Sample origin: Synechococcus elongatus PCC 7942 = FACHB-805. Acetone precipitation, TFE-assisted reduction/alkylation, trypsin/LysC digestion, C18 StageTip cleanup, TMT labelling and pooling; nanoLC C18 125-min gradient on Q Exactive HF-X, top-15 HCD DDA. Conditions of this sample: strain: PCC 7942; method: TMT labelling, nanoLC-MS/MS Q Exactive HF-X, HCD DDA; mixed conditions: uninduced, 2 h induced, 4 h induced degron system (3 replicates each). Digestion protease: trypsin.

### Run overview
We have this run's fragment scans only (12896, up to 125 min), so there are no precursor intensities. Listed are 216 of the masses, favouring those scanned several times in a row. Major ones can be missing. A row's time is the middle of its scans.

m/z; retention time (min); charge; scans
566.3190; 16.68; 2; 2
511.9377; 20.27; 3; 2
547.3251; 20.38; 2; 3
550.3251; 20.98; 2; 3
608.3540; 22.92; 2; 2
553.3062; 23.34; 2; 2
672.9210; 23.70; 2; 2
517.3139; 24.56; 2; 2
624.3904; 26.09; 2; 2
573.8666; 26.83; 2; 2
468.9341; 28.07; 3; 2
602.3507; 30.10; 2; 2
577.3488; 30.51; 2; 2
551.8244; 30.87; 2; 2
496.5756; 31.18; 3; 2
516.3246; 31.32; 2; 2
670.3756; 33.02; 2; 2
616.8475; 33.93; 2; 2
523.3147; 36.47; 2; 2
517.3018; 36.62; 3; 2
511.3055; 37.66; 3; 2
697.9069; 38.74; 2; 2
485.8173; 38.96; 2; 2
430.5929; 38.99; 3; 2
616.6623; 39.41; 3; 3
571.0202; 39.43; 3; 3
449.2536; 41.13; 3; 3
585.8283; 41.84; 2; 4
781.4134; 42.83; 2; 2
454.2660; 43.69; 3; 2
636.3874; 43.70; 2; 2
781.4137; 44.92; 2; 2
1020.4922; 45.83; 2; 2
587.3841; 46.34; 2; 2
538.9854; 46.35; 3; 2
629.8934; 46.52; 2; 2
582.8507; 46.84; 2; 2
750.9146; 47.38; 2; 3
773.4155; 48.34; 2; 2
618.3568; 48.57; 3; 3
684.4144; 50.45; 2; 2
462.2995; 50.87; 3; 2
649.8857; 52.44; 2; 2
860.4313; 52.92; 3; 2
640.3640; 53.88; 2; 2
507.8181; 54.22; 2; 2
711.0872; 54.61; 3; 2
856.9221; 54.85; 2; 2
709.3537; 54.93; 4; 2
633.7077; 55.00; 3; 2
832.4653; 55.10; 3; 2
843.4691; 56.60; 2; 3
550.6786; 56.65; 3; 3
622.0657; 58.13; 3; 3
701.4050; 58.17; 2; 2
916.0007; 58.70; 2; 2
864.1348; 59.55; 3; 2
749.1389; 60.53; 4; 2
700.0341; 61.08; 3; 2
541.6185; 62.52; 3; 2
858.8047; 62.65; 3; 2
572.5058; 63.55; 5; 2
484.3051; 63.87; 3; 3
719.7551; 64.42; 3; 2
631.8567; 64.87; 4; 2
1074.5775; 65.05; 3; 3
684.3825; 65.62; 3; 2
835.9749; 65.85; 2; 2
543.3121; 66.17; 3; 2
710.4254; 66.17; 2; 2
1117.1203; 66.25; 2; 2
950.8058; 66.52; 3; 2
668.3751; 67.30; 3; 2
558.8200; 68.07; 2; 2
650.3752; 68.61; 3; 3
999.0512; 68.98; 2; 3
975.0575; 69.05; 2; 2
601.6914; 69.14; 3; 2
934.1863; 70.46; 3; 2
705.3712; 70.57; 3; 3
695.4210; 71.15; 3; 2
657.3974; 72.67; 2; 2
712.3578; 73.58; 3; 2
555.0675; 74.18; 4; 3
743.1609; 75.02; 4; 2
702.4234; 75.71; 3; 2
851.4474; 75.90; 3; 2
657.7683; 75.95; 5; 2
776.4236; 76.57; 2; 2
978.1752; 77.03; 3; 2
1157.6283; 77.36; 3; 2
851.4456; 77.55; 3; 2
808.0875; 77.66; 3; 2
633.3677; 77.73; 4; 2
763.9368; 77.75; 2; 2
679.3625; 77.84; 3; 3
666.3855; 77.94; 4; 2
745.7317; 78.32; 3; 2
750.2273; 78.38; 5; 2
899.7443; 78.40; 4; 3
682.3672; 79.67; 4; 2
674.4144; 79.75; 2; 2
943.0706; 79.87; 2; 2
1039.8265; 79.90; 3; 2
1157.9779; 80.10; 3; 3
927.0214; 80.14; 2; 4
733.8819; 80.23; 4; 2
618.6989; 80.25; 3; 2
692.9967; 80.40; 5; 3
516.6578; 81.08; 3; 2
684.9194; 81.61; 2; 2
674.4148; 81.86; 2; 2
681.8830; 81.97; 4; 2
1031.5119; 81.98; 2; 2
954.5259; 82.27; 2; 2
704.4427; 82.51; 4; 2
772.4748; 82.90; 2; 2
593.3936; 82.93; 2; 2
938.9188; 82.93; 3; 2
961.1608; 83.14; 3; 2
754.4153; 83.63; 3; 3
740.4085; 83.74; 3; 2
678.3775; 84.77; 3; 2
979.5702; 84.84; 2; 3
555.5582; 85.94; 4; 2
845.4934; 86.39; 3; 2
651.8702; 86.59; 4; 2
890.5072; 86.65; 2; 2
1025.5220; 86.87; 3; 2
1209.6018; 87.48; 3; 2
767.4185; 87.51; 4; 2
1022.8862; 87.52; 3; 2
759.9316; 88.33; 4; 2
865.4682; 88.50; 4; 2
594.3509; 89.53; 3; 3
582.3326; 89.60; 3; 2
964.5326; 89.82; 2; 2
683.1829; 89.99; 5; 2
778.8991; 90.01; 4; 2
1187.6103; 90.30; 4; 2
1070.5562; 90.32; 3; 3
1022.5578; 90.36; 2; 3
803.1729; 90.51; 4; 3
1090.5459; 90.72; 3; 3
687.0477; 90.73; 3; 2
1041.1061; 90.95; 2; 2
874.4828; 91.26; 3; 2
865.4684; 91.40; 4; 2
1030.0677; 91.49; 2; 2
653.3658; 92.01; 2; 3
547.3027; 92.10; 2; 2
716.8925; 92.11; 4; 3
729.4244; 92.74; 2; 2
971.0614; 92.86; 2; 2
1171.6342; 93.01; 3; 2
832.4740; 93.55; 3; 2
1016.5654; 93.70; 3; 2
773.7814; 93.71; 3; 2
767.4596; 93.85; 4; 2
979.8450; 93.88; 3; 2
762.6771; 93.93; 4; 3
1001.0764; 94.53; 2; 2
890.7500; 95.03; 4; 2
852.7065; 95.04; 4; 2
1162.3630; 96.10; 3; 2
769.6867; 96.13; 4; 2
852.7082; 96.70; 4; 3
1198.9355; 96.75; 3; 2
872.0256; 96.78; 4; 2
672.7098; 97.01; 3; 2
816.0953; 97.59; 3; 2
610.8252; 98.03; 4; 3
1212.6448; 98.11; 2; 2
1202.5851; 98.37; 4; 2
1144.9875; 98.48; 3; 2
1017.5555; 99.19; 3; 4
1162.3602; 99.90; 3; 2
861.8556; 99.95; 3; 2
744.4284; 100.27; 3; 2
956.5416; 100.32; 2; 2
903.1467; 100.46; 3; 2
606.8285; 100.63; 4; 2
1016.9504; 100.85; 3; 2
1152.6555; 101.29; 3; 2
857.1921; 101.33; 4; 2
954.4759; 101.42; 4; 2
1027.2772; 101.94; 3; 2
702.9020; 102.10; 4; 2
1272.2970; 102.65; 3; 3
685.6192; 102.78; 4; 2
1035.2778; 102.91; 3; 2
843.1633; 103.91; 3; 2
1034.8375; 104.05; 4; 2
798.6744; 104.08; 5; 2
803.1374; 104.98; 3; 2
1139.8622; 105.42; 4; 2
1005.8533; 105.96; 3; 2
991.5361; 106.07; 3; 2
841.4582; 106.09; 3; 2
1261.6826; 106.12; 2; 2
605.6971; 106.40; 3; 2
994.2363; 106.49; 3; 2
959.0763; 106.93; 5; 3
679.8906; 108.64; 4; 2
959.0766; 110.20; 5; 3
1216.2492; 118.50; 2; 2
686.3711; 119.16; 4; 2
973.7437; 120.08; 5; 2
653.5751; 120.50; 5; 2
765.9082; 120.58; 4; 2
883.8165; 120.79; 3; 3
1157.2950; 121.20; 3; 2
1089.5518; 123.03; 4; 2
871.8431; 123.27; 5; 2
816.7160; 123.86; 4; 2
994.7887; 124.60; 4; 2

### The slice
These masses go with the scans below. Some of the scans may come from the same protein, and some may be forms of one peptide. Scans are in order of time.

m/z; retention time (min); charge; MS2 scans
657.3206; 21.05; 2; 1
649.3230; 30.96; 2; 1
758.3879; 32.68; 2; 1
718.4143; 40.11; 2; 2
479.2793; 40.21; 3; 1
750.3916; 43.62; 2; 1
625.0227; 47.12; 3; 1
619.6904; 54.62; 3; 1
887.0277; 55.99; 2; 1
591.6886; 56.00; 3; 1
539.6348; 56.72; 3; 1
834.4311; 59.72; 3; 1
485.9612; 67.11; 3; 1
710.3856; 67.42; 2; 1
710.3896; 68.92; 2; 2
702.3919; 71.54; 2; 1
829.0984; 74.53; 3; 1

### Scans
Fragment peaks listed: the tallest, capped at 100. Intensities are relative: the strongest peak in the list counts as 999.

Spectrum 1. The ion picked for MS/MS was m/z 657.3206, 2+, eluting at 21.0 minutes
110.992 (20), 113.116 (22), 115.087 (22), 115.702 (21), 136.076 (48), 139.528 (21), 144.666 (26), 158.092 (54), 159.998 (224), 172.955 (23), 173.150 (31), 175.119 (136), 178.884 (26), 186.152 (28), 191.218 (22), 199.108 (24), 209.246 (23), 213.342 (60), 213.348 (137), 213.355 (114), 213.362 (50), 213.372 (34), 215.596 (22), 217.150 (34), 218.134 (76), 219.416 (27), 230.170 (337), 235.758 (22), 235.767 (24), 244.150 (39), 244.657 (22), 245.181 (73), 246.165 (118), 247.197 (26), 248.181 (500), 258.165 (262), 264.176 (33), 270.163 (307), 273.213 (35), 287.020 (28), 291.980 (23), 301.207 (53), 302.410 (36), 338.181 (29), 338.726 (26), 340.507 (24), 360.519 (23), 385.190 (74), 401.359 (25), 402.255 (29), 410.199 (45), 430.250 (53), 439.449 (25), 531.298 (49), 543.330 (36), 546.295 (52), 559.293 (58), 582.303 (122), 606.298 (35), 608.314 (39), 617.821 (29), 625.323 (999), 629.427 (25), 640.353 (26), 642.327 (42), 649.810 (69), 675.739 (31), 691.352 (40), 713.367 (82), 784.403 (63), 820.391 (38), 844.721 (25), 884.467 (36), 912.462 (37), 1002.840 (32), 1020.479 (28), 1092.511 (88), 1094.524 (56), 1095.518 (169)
Assignments:
- y1, 175.119
- y2, 338.181
- y5, 608.314
- b1, 301.207
- b2, 430.250
- b3, 559.293
- y1-NH3, 158.092
- y6-CH4SO, 691.352
- y7-CH4SO, 820.391
- b4-CH4SO, 642.327
- b5-CH4SO, 713.367
- b6-CH4SO, 784.403
- b7-CH4SO, 912.462
- a1, 273.213
- a2, 402.255
- a3, 531.298
- parent-CH4SO^2, 625.323
- imm(Y), 136.076
- whole tag, 230.170
Ranked matches:
* (tmt)-AEEM(ox)AAQYR: very likely, 90%
Protein: Small ribosomal subunit protein bS1 (rpsA, P46228)

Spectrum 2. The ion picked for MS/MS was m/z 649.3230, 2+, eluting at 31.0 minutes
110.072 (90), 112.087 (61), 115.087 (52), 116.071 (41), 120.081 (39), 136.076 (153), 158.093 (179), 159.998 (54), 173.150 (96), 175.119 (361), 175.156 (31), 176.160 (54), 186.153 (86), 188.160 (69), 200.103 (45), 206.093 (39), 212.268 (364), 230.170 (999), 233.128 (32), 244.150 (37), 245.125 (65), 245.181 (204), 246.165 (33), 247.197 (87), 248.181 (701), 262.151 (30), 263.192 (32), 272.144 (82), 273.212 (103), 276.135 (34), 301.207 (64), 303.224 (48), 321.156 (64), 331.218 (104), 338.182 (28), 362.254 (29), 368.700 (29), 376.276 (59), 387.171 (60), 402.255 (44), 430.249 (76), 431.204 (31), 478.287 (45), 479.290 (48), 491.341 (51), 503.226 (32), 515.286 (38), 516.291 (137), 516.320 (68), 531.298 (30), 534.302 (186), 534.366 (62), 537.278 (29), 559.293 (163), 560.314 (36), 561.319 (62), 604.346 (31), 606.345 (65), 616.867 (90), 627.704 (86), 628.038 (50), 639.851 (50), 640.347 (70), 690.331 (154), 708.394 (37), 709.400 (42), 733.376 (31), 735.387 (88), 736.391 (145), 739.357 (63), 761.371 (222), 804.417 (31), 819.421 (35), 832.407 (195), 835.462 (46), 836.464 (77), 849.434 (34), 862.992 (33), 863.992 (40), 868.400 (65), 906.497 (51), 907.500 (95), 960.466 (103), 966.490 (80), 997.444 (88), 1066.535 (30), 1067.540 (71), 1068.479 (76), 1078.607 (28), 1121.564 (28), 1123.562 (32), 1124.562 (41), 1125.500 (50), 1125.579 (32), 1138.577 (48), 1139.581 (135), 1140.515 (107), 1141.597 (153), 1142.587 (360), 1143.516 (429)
Relative to scan 1, this peptide measures about 16.00 Da lighter. Shared peaks include that scan's b1, b2, b3, y1 and y2.
Assignments:
- y1, 175.119
- y2, 338.182
- y4, 537.278
- y6, 739.357
- y7, 868.400
- y8, 997.444
- b1, 301.207
- b2, 430.249
- b3, 559.293
- b4, 690.331
- b5, 761.371
- b6, 832.407
- b7, 960.466
- y1-NH3, 158.093
- y2-NH3, 321.156
- a1, 273.212
- a2, 402.255
- a3, 531.298
- a5, 733.376
- a6, 804.417
- imm(R-NH3), 112.087
- imm(Y), 136.076
- whole tag, 230.170
Ranked matches:
* (tmt)-AEEMAAQYR: near certain, 99%
Protein: Small ribosomal subunit protein bS1 (rpsA, P46228)

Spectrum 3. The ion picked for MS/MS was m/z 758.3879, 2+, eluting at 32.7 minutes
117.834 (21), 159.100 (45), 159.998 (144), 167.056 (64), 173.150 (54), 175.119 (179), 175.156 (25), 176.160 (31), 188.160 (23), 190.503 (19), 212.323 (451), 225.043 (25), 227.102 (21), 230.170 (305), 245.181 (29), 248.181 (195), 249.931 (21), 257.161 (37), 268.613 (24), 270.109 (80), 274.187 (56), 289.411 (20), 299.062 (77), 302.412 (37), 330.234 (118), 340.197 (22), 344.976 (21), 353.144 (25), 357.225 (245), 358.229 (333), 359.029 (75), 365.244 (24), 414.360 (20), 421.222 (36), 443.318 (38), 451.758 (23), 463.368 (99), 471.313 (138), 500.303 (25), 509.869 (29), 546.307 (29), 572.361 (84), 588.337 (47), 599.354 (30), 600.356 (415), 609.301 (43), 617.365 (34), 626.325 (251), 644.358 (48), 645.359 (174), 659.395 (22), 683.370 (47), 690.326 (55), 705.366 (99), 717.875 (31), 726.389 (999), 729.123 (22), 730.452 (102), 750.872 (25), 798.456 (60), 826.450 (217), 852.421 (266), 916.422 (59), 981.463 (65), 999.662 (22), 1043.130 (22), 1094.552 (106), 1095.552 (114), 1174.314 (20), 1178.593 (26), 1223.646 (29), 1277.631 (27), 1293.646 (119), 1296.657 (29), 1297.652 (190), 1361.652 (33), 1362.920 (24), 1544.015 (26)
Assignments:
- y1, 175.119
- y2, 274.187
- y3, 421.222
- y6, 690.326
- y8, 916.422
- b1, 358.229
- b2, 471.313
- b3, 600.356
- b5, 826.450
- b8, 1095.552
- y2-NH3, 257.161
- y3-CH4SO, 357.225
- y6-CH4SO, 626.325
- y8-CH4SO, 852.421
- y9-CH4SO, 981.463
- y10-CH4SO, 1094.552
- b9-CH4SO, 1178.593
- a1, 330.234
- a2, 443.318
- a3, 572.361
- a5, 798.456
- parent-CH4SO^2, 726.389
- internal PGD, 270.109
- whole tag, 230.170
Ranked matches:
* (tmt)-QLEPEPGDM(ox)VR: near certain, 99%
Protein: Small ribosomal subunit protein bS1 (rpsA, P46228)

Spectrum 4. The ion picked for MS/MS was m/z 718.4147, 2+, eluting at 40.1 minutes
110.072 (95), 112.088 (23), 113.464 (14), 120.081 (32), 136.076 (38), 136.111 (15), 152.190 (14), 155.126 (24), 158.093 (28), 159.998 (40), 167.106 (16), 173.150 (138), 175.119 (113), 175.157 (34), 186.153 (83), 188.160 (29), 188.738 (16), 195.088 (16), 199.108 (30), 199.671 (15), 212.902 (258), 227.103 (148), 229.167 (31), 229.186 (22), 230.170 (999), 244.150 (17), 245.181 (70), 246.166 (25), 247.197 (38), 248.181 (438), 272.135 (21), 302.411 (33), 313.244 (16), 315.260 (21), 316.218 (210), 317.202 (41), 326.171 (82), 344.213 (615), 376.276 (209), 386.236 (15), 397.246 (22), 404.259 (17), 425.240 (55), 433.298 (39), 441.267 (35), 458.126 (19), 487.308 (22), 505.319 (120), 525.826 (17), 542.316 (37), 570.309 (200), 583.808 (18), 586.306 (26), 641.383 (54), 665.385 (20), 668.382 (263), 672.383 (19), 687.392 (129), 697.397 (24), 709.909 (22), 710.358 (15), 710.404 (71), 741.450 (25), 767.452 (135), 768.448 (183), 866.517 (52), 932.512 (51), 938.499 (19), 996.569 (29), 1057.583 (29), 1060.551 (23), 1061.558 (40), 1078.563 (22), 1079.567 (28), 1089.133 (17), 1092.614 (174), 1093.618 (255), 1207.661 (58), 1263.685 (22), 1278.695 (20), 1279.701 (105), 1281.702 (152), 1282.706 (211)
Assignments:
- y1, 376.276
- y2, 505.319
- y3, 668.382
- y4, 767.452
- y5, 866.517
- y7, 1092.614
- b1, 344.213
- b2, 441.267
- b3, 570.309
- b5, 768.448
- b7, 1060.551
- y2-H2O, 487.308
- a1, 316.218
- a3, 542.316
- internal PEV, 326.171
- internal PEVV, 425.240
- imm(Y), 136.076
- whole tag, 230.170
Ranked matches:
* (tmt)-NPEVVYEK(tmt): near certain, 99%
Protein: Small ribosomal subunit protein bS1 (rpsA, P46228)

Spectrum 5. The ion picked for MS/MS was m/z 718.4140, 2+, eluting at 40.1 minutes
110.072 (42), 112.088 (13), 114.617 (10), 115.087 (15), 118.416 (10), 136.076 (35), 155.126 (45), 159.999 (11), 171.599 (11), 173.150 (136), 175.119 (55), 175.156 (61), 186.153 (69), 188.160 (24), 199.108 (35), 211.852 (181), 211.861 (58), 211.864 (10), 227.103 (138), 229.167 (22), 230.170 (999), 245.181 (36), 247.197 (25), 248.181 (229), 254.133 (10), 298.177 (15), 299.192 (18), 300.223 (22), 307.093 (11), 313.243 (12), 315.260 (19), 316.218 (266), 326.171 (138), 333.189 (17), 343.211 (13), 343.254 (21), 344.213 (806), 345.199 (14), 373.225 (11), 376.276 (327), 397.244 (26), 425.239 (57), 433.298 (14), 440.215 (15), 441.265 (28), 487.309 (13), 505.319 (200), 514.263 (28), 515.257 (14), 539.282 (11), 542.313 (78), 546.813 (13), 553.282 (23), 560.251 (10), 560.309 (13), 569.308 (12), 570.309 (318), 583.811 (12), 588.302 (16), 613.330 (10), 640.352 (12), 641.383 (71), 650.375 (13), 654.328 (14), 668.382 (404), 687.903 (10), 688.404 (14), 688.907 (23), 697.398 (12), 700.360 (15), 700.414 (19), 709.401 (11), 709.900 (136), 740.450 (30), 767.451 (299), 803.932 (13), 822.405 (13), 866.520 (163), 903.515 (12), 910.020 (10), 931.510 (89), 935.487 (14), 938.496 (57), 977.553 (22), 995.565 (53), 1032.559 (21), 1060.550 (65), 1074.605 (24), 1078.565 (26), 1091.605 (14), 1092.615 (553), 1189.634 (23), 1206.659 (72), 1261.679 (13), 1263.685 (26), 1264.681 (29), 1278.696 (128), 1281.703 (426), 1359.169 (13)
Same precursor as scan 4 and at about the same time. The peaks in common include scan 4's b3, b7, y1, y2, y3, y4, y5 and y7.
Assignments:
- y1, 376.276
- y2, 505.319
- y3, 668.382
- y4, 767.451
- y5, 866.520
- y6, 995.565
- y7, 1092.615
- y7^2, 546.813
- b1, 344.213
- b2, 441.265
- b3, 570.309
- b6, 931.510
- b7, 1060.550
- y2-H2O, 487.309
- y3-H2O, 650.375
- y6-H2O, 977.553
- y7-H2O, 1074.605
- b3-NH3, 553.282
- a1, 316.218
- a3, 542.313
- a6, 903.515
- a7, 1032.559
- parent-NH3^2, 709.900
- internal PE-CO, 199.108
- internal PE, 227.103
- internal PEV, 326.171
- internal PEVV, 425.239
- internal PEVVY, 588.302
- imm(Y), 136.076
- whole tag, 230.170
Ranked matches:
* (tmt)-NPEVVYEK(tmt): near certain, 99%
Protein: Small ribosomal subunit protein bS1 (rpsA, P46228)

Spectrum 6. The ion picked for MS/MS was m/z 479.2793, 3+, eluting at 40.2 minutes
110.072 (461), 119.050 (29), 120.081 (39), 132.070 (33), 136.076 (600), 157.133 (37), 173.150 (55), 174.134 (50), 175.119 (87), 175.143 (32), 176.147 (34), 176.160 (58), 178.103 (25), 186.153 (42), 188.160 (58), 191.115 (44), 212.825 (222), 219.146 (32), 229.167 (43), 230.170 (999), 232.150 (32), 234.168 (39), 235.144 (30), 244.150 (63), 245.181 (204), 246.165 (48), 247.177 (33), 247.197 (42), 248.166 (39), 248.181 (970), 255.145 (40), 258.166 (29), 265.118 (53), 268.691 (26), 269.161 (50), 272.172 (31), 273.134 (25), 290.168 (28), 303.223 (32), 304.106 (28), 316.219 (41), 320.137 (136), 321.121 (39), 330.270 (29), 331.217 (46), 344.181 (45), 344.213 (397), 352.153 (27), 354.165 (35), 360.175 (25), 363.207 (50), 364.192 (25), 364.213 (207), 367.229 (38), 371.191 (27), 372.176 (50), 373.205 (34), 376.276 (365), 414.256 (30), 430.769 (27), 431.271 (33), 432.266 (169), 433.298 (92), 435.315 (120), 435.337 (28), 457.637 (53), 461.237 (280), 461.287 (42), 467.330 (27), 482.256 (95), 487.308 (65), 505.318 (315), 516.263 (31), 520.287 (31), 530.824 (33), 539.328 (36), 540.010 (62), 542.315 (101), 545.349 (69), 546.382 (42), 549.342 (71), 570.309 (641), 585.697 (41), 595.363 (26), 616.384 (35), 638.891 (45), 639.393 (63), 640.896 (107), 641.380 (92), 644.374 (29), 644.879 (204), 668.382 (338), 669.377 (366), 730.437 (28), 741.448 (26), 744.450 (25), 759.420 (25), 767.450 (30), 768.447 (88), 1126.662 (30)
The same neutral mass as scan 4, in a different charge state and at about the same time. Shared peaks include that scan's b1, b3, b5, y1, y2, y3 and y4.
Assignments:
- y1, 376.276
- y2, 505.318
- y3, 668.382
- y4, 767.450
- b1, 344.213
- b3, 570.309
- b4, 669.377
- b5, 768.447
- y2-H2O, 487.308
- a1, 316.219
- a3, 542.315
- a4, 641.380
- imm(Y), 136.076
- whole tag, 230.170
Ranked matches:
* (tmt)-NPEVVYEK(tmt): near certain, 99%
Protein: Small ribosomal subunit protein bS1 (rpsA, P46228)

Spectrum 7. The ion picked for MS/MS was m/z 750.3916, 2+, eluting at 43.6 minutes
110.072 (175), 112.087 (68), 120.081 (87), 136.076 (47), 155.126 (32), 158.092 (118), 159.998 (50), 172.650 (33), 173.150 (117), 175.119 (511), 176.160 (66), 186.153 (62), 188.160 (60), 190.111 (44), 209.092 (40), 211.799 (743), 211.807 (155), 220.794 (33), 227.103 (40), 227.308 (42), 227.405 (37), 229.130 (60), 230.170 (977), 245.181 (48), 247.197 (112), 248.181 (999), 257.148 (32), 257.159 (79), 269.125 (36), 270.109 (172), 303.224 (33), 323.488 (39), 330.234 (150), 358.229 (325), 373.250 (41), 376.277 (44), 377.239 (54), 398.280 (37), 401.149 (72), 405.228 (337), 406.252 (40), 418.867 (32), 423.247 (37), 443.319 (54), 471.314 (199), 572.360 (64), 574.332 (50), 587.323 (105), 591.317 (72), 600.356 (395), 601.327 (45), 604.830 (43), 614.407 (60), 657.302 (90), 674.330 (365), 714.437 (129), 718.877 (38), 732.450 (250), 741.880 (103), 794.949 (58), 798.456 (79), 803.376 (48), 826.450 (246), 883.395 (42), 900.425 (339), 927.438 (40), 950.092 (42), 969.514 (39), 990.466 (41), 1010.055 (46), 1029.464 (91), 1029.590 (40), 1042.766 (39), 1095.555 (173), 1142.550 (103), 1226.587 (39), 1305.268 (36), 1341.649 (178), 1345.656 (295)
Compared with scan 3, this peptide measures about 15.99 Da lighter. The peaks in common include that scan's b1, b2, b3, b5, b8 and y1. Shifted by that mass: scan 3's y3 to 405.228, y6 to 674.330, y8 to 900.425.
Assignments:
- y1, 175.119
- y3, 405.228
- y6, 674.330
- y7, 803.376
- y8, 900.425
- y9, 1029.464
- y10, 1142.550
- b1, 358.229
- b2, 471.314
- b3, 600.356
- b5, 826.450
- b8, 1095.555
- b9, 1226.587
- y1-NH3, 158.092
- y2-NH3, 257.159
- y6-NH3, 657.302
- y8-NH3, 883.395
- a1, 330.234
- a2, 443.319
- a3, 572.360
- a5, 798.456
- parent-NH3^2, 741.880
- internal PGD, 270.109
- internal PGDM, 401.149
- imm(R-NH3), 112.087
- whole tag, 230.170
Ranked matches:
* (tmt)-QLEPEPGDMVR: near certain, 99%
Protein: Small ribosomal subunit protein bS1 (rpsA, P46228)

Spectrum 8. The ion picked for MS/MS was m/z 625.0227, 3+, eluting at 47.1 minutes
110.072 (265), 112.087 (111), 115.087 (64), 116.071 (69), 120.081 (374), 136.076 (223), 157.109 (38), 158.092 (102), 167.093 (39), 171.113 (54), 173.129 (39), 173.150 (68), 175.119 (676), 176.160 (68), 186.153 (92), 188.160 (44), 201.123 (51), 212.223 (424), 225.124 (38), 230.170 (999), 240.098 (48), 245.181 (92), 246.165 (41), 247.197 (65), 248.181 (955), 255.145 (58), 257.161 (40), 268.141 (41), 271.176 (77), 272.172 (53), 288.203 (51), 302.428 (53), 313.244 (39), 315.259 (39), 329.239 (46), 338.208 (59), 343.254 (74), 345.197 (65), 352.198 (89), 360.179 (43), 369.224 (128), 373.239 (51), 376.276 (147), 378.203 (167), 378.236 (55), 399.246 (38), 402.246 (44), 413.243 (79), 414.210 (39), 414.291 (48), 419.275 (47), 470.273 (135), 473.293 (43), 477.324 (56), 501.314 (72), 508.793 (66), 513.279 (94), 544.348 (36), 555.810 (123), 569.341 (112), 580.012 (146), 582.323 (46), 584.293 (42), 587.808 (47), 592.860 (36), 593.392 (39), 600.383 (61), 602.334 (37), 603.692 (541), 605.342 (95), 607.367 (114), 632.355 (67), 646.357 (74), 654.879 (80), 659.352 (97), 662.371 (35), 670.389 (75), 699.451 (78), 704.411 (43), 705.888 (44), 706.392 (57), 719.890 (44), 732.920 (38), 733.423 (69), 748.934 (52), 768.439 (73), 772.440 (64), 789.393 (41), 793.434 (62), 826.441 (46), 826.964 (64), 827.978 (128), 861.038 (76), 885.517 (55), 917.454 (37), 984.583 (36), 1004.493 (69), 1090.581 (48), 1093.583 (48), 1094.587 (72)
Assignments:
- y1, 175.119
- y4, 402.246
- y5, 501.314
- y6, 600.383
- y7, 699.451
- y9, 885.517
- y10, 984.583
- y14^2, 748.934
- b8^2, 587.808
- y1-H2O, 157.109
- y1-NH3, 158.092
- y2-NH3, 257.161
- y12-NH3^2, 605.342
- parent-CH4SO^3, 603.692
- imm(R-NH3), 112.087
- whole tag, 230.170
Ranked matches:
* (tmt)-M(ox)NRLEVGEVVVGAVR: very likely, 90%
Protein: Small ribosomal subunit protein bS1 (rpsA, P46228)

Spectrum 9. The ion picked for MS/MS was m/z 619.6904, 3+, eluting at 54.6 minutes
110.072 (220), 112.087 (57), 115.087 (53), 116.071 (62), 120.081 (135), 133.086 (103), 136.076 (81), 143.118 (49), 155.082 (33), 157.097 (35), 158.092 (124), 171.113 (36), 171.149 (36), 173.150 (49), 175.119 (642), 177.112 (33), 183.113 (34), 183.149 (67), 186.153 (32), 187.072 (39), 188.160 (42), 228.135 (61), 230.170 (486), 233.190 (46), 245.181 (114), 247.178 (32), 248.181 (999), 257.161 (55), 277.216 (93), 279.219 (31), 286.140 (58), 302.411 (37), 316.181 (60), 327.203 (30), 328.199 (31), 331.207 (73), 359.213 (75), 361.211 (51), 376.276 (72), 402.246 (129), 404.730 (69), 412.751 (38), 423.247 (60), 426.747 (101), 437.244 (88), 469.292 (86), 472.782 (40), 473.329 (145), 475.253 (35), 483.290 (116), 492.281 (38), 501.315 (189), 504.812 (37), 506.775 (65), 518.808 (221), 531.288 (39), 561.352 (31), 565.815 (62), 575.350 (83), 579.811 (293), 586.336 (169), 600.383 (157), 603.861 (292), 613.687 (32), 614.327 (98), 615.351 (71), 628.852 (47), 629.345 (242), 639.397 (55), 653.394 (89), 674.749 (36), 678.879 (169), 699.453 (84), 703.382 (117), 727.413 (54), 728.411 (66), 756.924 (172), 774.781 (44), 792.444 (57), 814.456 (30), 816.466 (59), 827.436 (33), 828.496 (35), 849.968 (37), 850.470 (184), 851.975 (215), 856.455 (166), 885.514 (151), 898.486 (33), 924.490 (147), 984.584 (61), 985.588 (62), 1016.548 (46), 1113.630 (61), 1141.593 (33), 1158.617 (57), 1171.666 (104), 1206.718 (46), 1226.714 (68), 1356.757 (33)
Relative to scan 8, the neutral mass is about 16.00 Da lighter. Shared peaks include scan 8's y1, y4, y5, y6, y7, y9 and y10. Moved by the same mass, divided by the ion's charge: that scan's b8^2 to 579.811.
Assignments:
- y1, 175.119
- y4, 402.246
- y5, 501.315
- y6, 600.383
- y7, 699.453
- y8, 828.496
- y9, 885.514
- y10, 984.584
- y11, 1113.630
- y12, 1226.714
- b1, 361.211
- b2, 475.253
- b3^2, 316.181
- b5^2, 437.244
- b8, 1158.617
- b8^2, 579.811
- b9^2, 629.345
- b10, 1356.757
- b10^2, 678.879
- b11^2, 728.411
- b12^2, 756.924
- b13^2, 792.444
- y1-NH3, 158.092
- y2-NH3, 257.161
- y3-NH3, 328.199
- b3-NH3, 614.327
- b4-NH3, 727.413
- b5-NH3, 856.455
- b7-NH3^2, 506.775
- b8-NH3, 1141.593
- parent-H2O^3, 613.687
- internal VGA, 228.135
- internal EVG, 286.140
- internal VVGA, 327.203
- imm(R-NH3), 112.087
- whole tag, 230.170
- y10 M+1, 985.588
Ranked matches:
* (tmt)-MNRLEVGEVVVGAVR: near certain, 99%
Protein: Small ribosomal subunit protein bS1 (rpsA, P46228)

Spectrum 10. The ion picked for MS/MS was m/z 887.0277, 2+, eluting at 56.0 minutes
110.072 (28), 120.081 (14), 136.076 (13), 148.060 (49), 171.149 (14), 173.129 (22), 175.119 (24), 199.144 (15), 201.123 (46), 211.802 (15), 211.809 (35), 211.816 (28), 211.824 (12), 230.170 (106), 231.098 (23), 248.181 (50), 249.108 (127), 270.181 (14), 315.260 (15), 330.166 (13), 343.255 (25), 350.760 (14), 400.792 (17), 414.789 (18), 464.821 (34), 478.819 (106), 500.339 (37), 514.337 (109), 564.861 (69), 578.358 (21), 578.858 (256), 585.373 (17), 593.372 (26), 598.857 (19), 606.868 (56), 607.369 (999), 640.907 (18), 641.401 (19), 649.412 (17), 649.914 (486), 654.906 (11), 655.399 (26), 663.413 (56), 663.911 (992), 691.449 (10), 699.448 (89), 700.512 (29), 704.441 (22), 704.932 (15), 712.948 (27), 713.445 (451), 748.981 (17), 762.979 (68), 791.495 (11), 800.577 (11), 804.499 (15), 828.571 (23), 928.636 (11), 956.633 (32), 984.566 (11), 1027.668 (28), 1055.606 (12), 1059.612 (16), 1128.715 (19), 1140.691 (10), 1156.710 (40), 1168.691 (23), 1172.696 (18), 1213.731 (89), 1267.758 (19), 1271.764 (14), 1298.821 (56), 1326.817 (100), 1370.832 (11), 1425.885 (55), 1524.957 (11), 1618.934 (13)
Assignments:
- y1, 148.060
- y2, 249.108
- b1, 343.255
- b2, 700.512
- b3, 828.571
- b4, 956.633
- b5, 1027.668
- b6, 1156.710
- b6^2, 578.858
- b7, 1213.731
- b7^2, 607.369
- b8, 1326.817
- b8^2, 663.911
- b9, 1425.885
- b9^2, 713.445
- b10, 1524.957
- b10^2, 762.979
- y2-H2O, 231.098
- y3-H2O, 330.166
- b7-NH3^2, 598.857
- b8-H2O^2, 654.906
- b8-NH3^2, 655.399
- b9-H2O^2, 704.441
- b9-NH3^2, 704.932
- b11-H2O^2, 804.499
- a1, 315.260
- a3, 800.577
- a4, 928.636
- a6, 1128.715
- a8, 1298.821
- internal VV-CO, 171.149
- internal VT-CO, 173.129
- internal VV, 199.144
- internal VT, 201.123
- internal GLV, 270.181
- whole tag, 230.170
Ranked matches:
* (tmt)-LK(tmt)QQAEGLVVTE: near certain, 99%
Protein: Small ribosomal subunit protein bS1 (rpsA, P46228)

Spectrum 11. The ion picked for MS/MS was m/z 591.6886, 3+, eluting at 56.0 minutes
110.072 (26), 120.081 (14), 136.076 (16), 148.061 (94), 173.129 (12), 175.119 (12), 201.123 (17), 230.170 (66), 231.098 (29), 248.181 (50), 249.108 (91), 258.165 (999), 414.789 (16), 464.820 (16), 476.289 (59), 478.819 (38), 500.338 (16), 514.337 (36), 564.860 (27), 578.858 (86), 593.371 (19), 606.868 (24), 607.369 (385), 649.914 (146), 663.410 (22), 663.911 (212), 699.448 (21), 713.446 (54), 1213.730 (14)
The same neutral mass as scan 10, in a different charge state and at about the same time. Shared peaks include scan 10's b6^2, b7, b7^2, b8^2, b9^2, y1 and y2.
Assignments:
- y1, 148.061
- y2, 249.108
- b3^2, 414.789
- b4^2, 478.819
- b5^2, 514.337
- b6^2, 578.858
- b7, 1213.730
- b7^2, 607.369
- b8^2, 663.911
- b9^2, 713.446
- y2-H2O, 231.098
- internal VT-CO, 173.129
- internal VT, 201.123
- whole tag, 230.170
Ranked matches:
* (tmt)-LK(tmt)QQAEGLVVTE: near certain, 99%
Protein: Small ribosomal subunit protein bS1 (rpsA, P46228)

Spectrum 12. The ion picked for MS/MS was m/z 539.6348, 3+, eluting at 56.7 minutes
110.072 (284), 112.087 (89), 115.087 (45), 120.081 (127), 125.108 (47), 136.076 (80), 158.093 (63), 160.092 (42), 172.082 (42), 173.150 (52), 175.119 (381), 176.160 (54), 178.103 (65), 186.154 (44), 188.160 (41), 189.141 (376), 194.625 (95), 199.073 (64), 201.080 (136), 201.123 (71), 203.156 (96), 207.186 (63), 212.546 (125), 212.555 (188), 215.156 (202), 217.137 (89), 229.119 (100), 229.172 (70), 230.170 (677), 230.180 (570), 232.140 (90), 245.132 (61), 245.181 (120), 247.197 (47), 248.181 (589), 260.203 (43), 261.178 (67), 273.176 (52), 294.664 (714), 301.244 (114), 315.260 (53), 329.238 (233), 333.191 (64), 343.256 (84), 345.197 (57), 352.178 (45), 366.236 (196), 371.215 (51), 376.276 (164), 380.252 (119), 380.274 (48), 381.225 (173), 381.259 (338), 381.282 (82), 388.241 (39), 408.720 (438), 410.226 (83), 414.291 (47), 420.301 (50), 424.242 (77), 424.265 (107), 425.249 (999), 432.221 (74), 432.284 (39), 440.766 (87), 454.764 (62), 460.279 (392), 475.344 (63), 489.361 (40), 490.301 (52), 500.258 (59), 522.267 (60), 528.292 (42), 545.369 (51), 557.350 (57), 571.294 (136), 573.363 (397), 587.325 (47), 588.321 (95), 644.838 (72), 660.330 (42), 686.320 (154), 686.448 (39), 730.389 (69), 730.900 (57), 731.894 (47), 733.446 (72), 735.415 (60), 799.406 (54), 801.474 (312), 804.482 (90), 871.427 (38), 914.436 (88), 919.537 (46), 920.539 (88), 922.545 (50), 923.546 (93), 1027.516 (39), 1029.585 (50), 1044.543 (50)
Assignments:
- y1, 175.119
- y2, 232.140
- y3, 388.241
- y3^2, 194.625
- y5, 588.321
- y5^2, 294.664
- y6^2, 352.178
- y7^2, 408.720
- y9, 1044.543
- y11^2, 644.838
- b1, 329.238
- b2, 460.279
- b3, 573.363
- b4, 686.448
- b5, 801.474
- b7, 1029.585
- y1-NH3, 158.093
- y3-NH3, 371.215
- y4-NH3, 500.258
- y5-NH3, 571.294
- y6-NH3, 686.320
- y7-NH3, 799.406
- y8-NH3, 914.436
- y9-NH3, 1027.516
- a1, 301.244
- a2, 432.284
- a3, 545.369
- imm(R-NH3), 112.087
- whole tag, 230.170
Ranked matches:
* (tmt)-VMIIDLDAERGR: near certain, 99%
Protein: Small ribosomal subunit protein bS1 (rpsA, P46228)

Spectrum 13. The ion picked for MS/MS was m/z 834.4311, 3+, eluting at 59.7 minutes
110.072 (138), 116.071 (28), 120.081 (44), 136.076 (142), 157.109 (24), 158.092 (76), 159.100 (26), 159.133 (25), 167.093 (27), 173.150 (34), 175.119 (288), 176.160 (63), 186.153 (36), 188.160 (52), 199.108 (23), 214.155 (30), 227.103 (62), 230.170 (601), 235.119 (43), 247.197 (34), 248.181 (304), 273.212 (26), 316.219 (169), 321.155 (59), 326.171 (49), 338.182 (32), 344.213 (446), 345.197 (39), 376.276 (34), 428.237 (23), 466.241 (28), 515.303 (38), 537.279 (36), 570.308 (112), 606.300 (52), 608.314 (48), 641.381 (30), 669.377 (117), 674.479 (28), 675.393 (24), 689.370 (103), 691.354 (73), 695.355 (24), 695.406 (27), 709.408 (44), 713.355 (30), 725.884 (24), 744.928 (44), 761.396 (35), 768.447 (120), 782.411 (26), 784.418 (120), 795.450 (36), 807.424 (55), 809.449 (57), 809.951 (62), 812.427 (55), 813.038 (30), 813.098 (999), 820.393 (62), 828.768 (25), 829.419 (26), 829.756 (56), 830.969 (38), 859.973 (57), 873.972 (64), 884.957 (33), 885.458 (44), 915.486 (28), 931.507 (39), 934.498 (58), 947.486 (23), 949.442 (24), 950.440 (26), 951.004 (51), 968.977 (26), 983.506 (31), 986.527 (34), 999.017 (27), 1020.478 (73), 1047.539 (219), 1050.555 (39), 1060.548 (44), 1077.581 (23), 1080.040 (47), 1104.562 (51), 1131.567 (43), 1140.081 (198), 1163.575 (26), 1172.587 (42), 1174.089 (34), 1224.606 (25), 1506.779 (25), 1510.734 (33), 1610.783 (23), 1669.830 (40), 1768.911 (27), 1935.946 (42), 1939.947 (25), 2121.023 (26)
Compared with scan 1, this peptide measures about 1187.64 Da heavier. Recurring here: scan 1's y1, y2 and y5.
Assignments:
- y1, 175.119
- y2, 338.182
- y3, 466.241
- y4, 537.279
- y5, 608.314
- b1, 344.213
- b3, 570.308
- b4, 669.377
- b5, 768.447
- b6, 931.507
- b7, 1060.548
- b8^2, 709.408
- b9^2, 744.928
- b10^2, 809.449
- b11^2, 873.972
- b12^2, 947.486
- y1-H2O, 157.109
- y1-NH3, 158.092
- y2-NH3, 321.155
- y6-CH4SO, 691.354
- y7-CH4SO, 820.393
- y8-CH4SO, 949.442
- y9-CH4SO, 1020.478
- y11-CH4SO, 1506.779
- y12-CH4SO, 1669.830
- y13-CH4SO, 1768.911
- a1, 316.219
- a4, 641.381
- parent-CH4SO^3, 813.098
- internal PEV, 326.171
- imm(Y), 136.076
- whole tag, 230.170
- b10^2 M+1, 809.951
- y8-CH4SO M+1, 950.440
Ranked matches:
* (tmt)-NPEVVYEK(tmt)AEEM(ox)AAQYR: near certain, 99%
Protein: Small ribosomal subunit protein bS1 (rpsA, P46228)

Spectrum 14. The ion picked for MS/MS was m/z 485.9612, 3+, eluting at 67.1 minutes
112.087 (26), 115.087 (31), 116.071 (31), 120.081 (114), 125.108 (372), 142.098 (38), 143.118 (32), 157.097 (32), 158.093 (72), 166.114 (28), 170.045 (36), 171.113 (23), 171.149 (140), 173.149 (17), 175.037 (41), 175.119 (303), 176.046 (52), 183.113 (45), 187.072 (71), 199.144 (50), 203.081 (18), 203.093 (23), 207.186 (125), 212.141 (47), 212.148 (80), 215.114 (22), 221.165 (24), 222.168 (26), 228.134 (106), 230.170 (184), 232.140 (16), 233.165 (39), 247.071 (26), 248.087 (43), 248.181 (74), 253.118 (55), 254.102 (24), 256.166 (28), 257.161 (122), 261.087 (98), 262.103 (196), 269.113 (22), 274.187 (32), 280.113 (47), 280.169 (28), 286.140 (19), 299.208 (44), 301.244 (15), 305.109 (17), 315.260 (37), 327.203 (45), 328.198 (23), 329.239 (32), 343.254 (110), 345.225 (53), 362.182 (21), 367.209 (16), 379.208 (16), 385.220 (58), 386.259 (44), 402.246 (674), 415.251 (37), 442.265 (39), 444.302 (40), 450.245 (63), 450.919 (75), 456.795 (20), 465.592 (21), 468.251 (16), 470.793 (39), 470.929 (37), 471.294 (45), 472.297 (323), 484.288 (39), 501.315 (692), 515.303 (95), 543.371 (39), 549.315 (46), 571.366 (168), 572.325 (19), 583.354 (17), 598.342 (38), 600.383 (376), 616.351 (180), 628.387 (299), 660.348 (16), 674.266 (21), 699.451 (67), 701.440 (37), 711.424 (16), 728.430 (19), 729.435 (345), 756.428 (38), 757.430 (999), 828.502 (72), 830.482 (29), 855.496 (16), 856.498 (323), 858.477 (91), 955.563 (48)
Compared with scan 9, this peptide measures about 401.19 Da lighter. Shared peaks include scan 9's y1, y4, y5, y6, y7 and y8. Moved by the same mass: that scan's b8 to 757.430 (b5 here), b10 to 955.563 (b7 here).
Assignments:
- y1, 175.119
- y2, 274.187
- y3, 345.225
- y4, 402.246
- y5, 501.315
- y6, 600.383
- y7, 699.451
- y8, 828.502
- b1, 343.254
- b2, 472.297
- b3, 571.366
- b4, 628.387
- b5, 757.430
- b6, 856.498
- b7, 955.563
- y1-NH3, 158.093
- y2-NH3, 257.161
- y3-NH3, 328.198
- y4-NH3, 385.220
- y5-NH3, 484.288
- y6-NH3, 583.354
- a1, 315.260
- a2, 444.302
- a3, 543.371
- a5, 729.435
- internal AV-CO, 143.118
- internal VG, 157.097
- internal AV, 171.113
- internal VV-CO, 171.149
- internal GE, 187.072
- internal VV, 199.144
- internal VGA, 228.134
- internal VVG, 256.166
- internal EVG, 286.140
- internal VVGA, 327.203
- imm(R-NH3), 112.087
- whole tag, 230.170
Ranked matches:
* (tmt)-LEVGEVVVGAVR: near certain, 99%
Protein: Small ribosomal subunit protein bS1 (rpsA, P46228)

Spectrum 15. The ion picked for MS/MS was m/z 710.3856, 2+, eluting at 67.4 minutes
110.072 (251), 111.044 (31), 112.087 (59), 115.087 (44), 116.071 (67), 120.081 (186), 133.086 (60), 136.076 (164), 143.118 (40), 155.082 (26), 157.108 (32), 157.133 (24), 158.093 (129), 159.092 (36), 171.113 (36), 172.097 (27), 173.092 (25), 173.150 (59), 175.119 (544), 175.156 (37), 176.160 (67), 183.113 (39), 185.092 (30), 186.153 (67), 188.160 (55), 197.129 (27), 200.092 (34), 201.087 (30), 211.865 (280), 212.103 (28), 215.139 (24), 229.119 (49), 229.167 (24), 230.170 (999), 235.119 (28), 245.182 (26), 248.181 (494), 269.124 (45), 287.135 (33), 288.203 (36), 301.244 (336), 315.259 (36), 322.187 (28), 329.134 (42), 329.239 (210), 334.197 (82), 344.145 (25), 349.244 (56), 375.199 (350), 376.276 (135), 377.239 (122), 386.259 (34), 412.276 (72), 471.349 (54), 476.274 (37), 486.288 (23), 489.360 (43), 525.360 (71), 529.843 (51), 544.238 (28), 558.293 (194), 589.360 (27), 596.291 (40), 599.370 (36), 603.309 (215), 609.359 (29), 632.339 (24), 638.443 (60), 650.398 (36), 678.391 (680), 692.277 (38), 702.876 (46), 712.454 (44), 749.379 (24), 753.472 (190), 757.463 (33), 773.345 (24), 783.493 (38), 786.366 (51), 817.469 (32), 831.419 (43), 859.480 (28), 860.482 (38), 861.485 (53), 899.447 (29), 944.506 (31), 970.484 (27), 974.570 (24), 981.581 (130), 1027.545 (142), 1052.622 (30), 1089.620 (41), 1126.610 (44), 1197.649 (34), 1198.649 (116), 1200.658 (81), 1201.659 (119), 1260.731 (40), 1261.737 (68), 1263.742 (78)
Assignments:
- y1, 175.119
- y3, 375.199
- y5, 603.309
- y7, 831.419
- y8, 944.506
- b1, 329.239
- b2, 476.274
- b3, 589.360
- b5, 817.469
- y1-H2O, 157.108
- y1-NH3, 158.093
- y2-NH3, 287.135
- y9-CH4SO, 1027.545
- b2-CH4SO, 412.276
- b3-CH4SO, 525.360
- b4-CH4SO, 638.443
- b5-CH4SO, 753.472
- b7-CH4SO, 981.581
- b8-CH4SO, 1052.622
- a1, 301.244
- parent-CH4SO^2, 678.391
- internal DLD, 344.145
- imm(R-NH3), 112.087
- whole tag, 230.170
Ranked matches:
* (tmt)-VM(ox)IIDLDAER: near certain, 99%
Protein: Small ribosomal subunit protein bS1 (rpsA, P46228)

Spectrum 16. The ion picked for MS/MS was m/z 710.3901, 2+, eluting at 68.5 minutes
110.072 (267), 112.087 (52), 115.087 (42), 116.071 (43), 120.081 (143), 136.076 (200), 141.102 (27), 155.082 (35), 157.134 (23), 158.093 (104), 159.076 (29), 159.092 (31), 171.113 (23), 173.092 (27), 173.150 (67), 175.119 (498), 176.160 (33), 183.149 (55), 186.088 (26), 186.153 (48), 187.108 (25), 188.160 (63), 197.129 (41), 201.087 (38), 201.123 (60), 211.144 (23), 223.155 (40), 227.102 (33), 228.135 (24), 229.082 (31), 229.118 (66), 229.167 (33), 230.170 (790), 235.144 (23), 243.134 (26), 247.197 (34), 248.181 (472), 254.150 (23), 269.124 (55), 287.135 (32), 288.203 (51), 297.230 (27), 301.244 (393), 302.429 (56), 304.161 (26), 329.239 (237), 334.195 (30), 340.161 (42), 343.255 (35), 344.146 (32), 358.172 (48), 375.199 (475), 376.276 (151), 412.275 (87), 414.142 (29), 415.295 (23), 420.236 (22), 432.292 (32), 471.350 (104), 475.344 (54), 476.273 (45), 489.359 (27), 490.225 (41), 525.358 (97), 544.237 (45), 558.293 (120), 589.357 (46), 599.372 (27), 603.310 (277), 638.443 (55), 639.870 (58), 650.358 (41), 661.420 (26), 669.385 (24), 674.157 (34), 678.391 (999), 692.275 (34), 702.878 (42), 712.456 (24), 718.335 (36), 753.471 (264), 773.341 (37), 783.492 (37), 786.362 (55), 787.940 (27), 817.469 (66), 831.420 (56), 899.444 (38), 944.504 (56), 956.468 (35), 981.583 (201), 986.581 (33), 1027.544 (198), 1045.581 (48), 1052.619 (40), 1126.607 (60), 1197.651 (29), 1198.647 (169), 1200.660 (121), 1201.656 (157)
The same precursor as scan 15. Recurring here: scan 15's b2, b3, b5, y1, y3, y5, y7 and y8.
Assignments:
- y1, 175.119
- y2, 304.161
- y3, 375.199
- y4, 490.225
- y5, 603.310
- y6, 718.335
- y7, 831.420
- y8, 944.504
- b1, 329.239
- b2, 476.273
- b3, 589.357
- b5, 817.469
- b7, 1045.581
- y1-NH3, 158.093
- y2-NH3, 287.135
- y3-NH3, 358.172
- y9-CH4SO, 1027.544
- b2-CH4SO, 412.275
- b3-CH4SO, 525.358
- b4-CH4SO, 638.443
- b5-CH4SO, 753.471
- b7-CH4SO, 981.583
- b8-CH4SO, 1052.619
- a1, 301.244
- parent-CH4SO^2, 678.391
- internal DLD, 344.146
- imm(R-NH3), 112.087
- whole tag, 230.170
Ranked matches:
* (tmt)-VM(ox)IIDLDAER: near certain, 99%
Protein: Small ribosomal subunit protein bS1 (rpsA, P46228)

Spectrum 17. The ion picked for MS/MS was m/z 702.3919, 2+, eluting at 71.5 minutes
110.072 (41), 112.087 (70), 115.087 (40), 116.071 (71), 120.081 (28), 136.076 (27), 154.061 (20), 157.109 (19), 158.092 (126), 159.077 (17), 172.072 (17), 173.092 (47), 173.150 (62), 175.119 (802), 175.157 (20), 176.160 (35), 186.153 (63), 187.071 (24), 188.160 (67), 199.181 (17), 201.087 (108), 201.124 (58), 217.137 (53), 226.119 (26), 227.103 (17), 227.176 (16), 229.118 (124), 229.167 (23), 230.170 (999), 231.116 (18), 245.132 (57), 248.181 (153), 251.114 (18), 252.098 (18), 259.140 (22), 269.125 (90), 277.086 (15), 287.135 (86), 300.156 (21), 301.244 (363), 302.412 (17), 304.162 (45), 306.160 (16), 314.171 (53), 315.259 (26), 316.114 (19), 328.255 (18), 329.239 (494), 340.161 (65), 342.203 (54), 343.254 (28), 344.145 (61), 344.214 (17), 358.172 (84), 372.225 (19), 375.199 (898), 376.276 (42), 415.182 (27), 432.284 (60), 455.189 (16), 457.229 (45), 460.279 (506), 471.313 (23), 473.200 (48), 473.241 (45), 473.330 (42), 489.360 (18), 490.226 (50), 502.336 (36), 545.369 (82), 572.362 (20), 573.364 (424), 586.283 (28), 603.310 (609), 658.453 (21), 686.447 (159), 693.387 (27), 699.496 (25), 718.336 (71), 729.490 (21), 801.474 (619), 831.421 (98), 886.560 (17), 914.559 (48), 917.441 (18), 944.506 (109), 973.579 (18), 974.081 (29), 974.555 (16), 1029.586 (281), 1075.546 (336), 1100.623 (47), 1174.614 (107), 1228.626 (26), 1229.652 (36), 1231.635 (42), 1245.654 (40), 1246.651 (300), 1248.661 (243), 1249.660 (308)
Relative to scan 15, the neutral mass is about 15.99 Da lighter. The peaks in common include scan 15's b1, y1, y3, y5, y7 and y8. Shifted by that mass: scan 15's b2 to 460.279, b3 to 573.364, b5 to 801.474.
Assignments:
- y1, 175.119
- y2, 304.162
- y3, 375.199
- y4, 490.226
- y5, 603.310
- y6, 718.336
- y7, 831.421
- y8, 944.506
- y9, 1075.546
- b1, 329.239
- b2, 460.279
- b3, 573.364
- b4, 686.447
- b5, 801.474
- b6, 914.559
- b7, 1029.586
- b8, 1100.623
- y1-H2O, 157.109
- y1-NH3, 158.092
- y2-NH3, 287.135
- y3-NH3, 358.172
- y4-NH3, 473.200
- y5-NH3, 586.283
- a1, 301.244
- a2, 432.284
- a3, 545.369
- a4, 658.453
- a6, 886.560
- parent-H2O^2, 693.387
- internal DA-CO, 159.077
- internal AE-CO, 173.092
- internal DA, 187.071
- internal II-CO, 199.181
- internal AE, 201.087
- internal ID-CO, 201.124
- internal MI-CO, 217.137
- internal II, 227.176
- internal ID, 229.118
- internal MI, 245.132
- internal LDA, 300.156
- internal DAE, 316.114
- internal IID, 342.203
- internal DLD, 344.145
- internal DLDA, 415.182
- internal IDLD, 457.229
- internal MIID, 473.241
- imm(R-NH3), 112.087
- whole tag, 230.170
Ranked matches:
* (tmt)-VMIIDLDAER: near certain, 99%
Protein: Small ribosomal subunit protein bS1 (rpsA, P46228)

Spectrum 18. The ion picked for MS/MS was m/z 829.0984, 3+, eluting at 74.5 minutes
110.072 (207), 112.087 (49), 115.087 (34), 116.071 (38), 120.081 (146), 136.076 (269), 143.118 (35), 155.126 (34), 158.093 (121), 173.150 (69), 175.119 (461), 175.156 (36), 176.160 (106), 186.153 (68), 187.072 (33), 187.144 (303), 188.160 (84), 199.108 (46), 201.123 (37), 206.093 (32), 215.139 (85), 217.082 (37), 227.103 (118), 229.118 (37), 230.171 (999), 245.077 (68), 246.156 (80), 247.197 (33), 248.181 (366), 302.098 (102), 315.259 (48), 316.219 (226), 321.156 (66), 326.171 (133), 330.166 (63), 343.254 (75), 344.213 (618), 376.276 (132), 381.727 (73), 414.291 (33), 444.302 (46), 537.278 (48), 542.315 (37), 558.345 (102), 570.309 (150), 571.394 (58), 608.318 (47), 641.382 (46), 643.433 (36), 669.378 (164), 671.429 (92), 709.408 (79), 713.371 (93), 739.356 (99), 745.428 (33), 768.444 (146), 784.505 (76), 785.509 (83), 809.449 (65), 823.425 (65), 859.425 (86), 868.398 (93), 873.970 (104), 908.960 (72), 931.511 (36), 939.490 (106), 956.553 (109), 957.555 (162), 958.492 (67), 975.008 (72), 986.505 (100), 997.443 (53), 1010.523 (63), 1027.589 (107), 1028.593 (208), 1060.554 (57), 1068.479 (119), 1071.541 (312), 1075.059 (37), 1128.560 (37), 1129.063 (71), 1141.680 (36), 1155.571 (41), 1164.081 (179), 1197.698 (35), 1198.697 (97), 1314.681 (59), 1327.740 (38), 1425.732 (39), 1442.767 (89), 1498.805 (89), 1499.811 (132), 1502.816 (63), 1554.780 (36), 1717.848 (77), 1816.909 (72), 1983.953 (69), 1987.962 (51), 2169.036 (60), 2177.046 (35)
Relative to scan 13, the neutral mass is about 16.00 Da lighter. Recurring here: that scan's b6, b7, b8^2, b10^2, b11^2, y1, y4 and y5. Shifted by that mass, divided by the ion's charge: scan 13's b12^2 to 939.490.
Assignments:
- y1, 175.119
- y4, 537.278
- y5, 608.318
- y6, 739.356
- y7, 868.398
- y8, 997.443
- y9, 1068.479
- y10, 1425.732
- y10^2, 713.371
- y11, 1554.780
- y12, 1717.848
- y12^2, 859.425
- y13, 1816.909
- y13^2, 908.960
- y14^2, 958.492
- y16^2, 1071.541
- b1, 344.213
- b3, 570.309
- b4, 669.378
- b5, 768.444
- b6, 931.511
- b7, 1060.554
- b8^2, 709.408
- b10^2, 809.449
- b11^2, 873.970
- b12^2, 939.490
- b13^2, 975.008
- b14^2, 1010.523
- y1-NH3, 158.093
- y2-NH3, 321.156
- a1, 316.219
- a3, 542.315
- a4, 641.382
- parent-NH3^3, 823.425
- internal PE-CO, 199.108
- internal EV-CO, 201.123
- internal PE, 227.103
- internal EV, 229.118
- internal PEV, 326.171
- internal EK(tmt)A, 558.345
- imm(R-NH3), 112.087
- imm(Y), 136.076
- whole tag, 230.171
Ranked matches:
* (tmt)-NPEVVYEK(tmt)AEEMAAQYR: near certain, 99%
Protein: Small ribosomal subunit protein bS1 (rpsA, P46228)

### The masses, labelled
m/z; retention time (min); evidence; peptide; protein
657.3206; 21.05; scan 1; (tmt)-AEEM(ox)AAQYR; rpsA
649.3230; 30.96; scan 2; (tmt)-AEEMAAQYR; rpsA
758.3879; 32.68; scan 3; (tmt)-QLEPEPGDM(ox)VR; rpsA
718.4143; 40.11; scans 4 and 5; (tmt)-NPEVVYEK(tmt); rpsA
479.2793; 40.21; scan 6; (tmt)-NPEVVYEK(tmt); rpsA
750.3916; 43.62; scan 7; (tmt)-QLEPEPGDMVR; rpsA
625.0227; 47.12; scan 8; (tmt)-M(ox)NRLEVGEVVVGAVR; rpsA
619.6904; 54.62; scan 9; (tmt)-MNRLEVGEVVVGAVR; rpsA
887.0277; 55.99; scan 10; (tmt)-LK(tmt)QQAEGLVVTE; rpsA
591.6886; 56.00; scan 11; (tmt)-LK(tmt)QQAEGLVVTE; rpsA
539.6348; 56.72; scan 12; (tmt)-VMIIDLDAERGR; rpsA
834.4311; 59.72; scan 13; (tmt)-NPEVVYEK(tmt)AEEM(ox)AAQYR; rpsA
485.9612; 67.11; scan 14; (tmt)-LEVGEVVVGAVR; rpsA
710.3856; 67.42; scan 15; (tmt)-VM(ox)IIDLDAER; rpsA
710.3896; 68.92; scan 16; (tmt)-VM(ox)IIDLDAER; rpsA
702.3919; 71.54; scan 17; (tmt)-VMIIDLDAER; rpsA
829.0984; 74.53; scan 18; (tmt)-NPEVVYEK(tmt)AEEMAAQYR; rpsA

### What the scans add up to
- Scans 1, 2, 3, 4, 5, 6, 7, 8, 9, 10, 11, 12, 13, 14, 15, 16, 17 and 18: 9 peptides of Small ribosomal subunit protein bS1 (rpsA, P46228). These scans cover residues 191-205, 248-259, 266-293 and 296-307 of its 307 residues.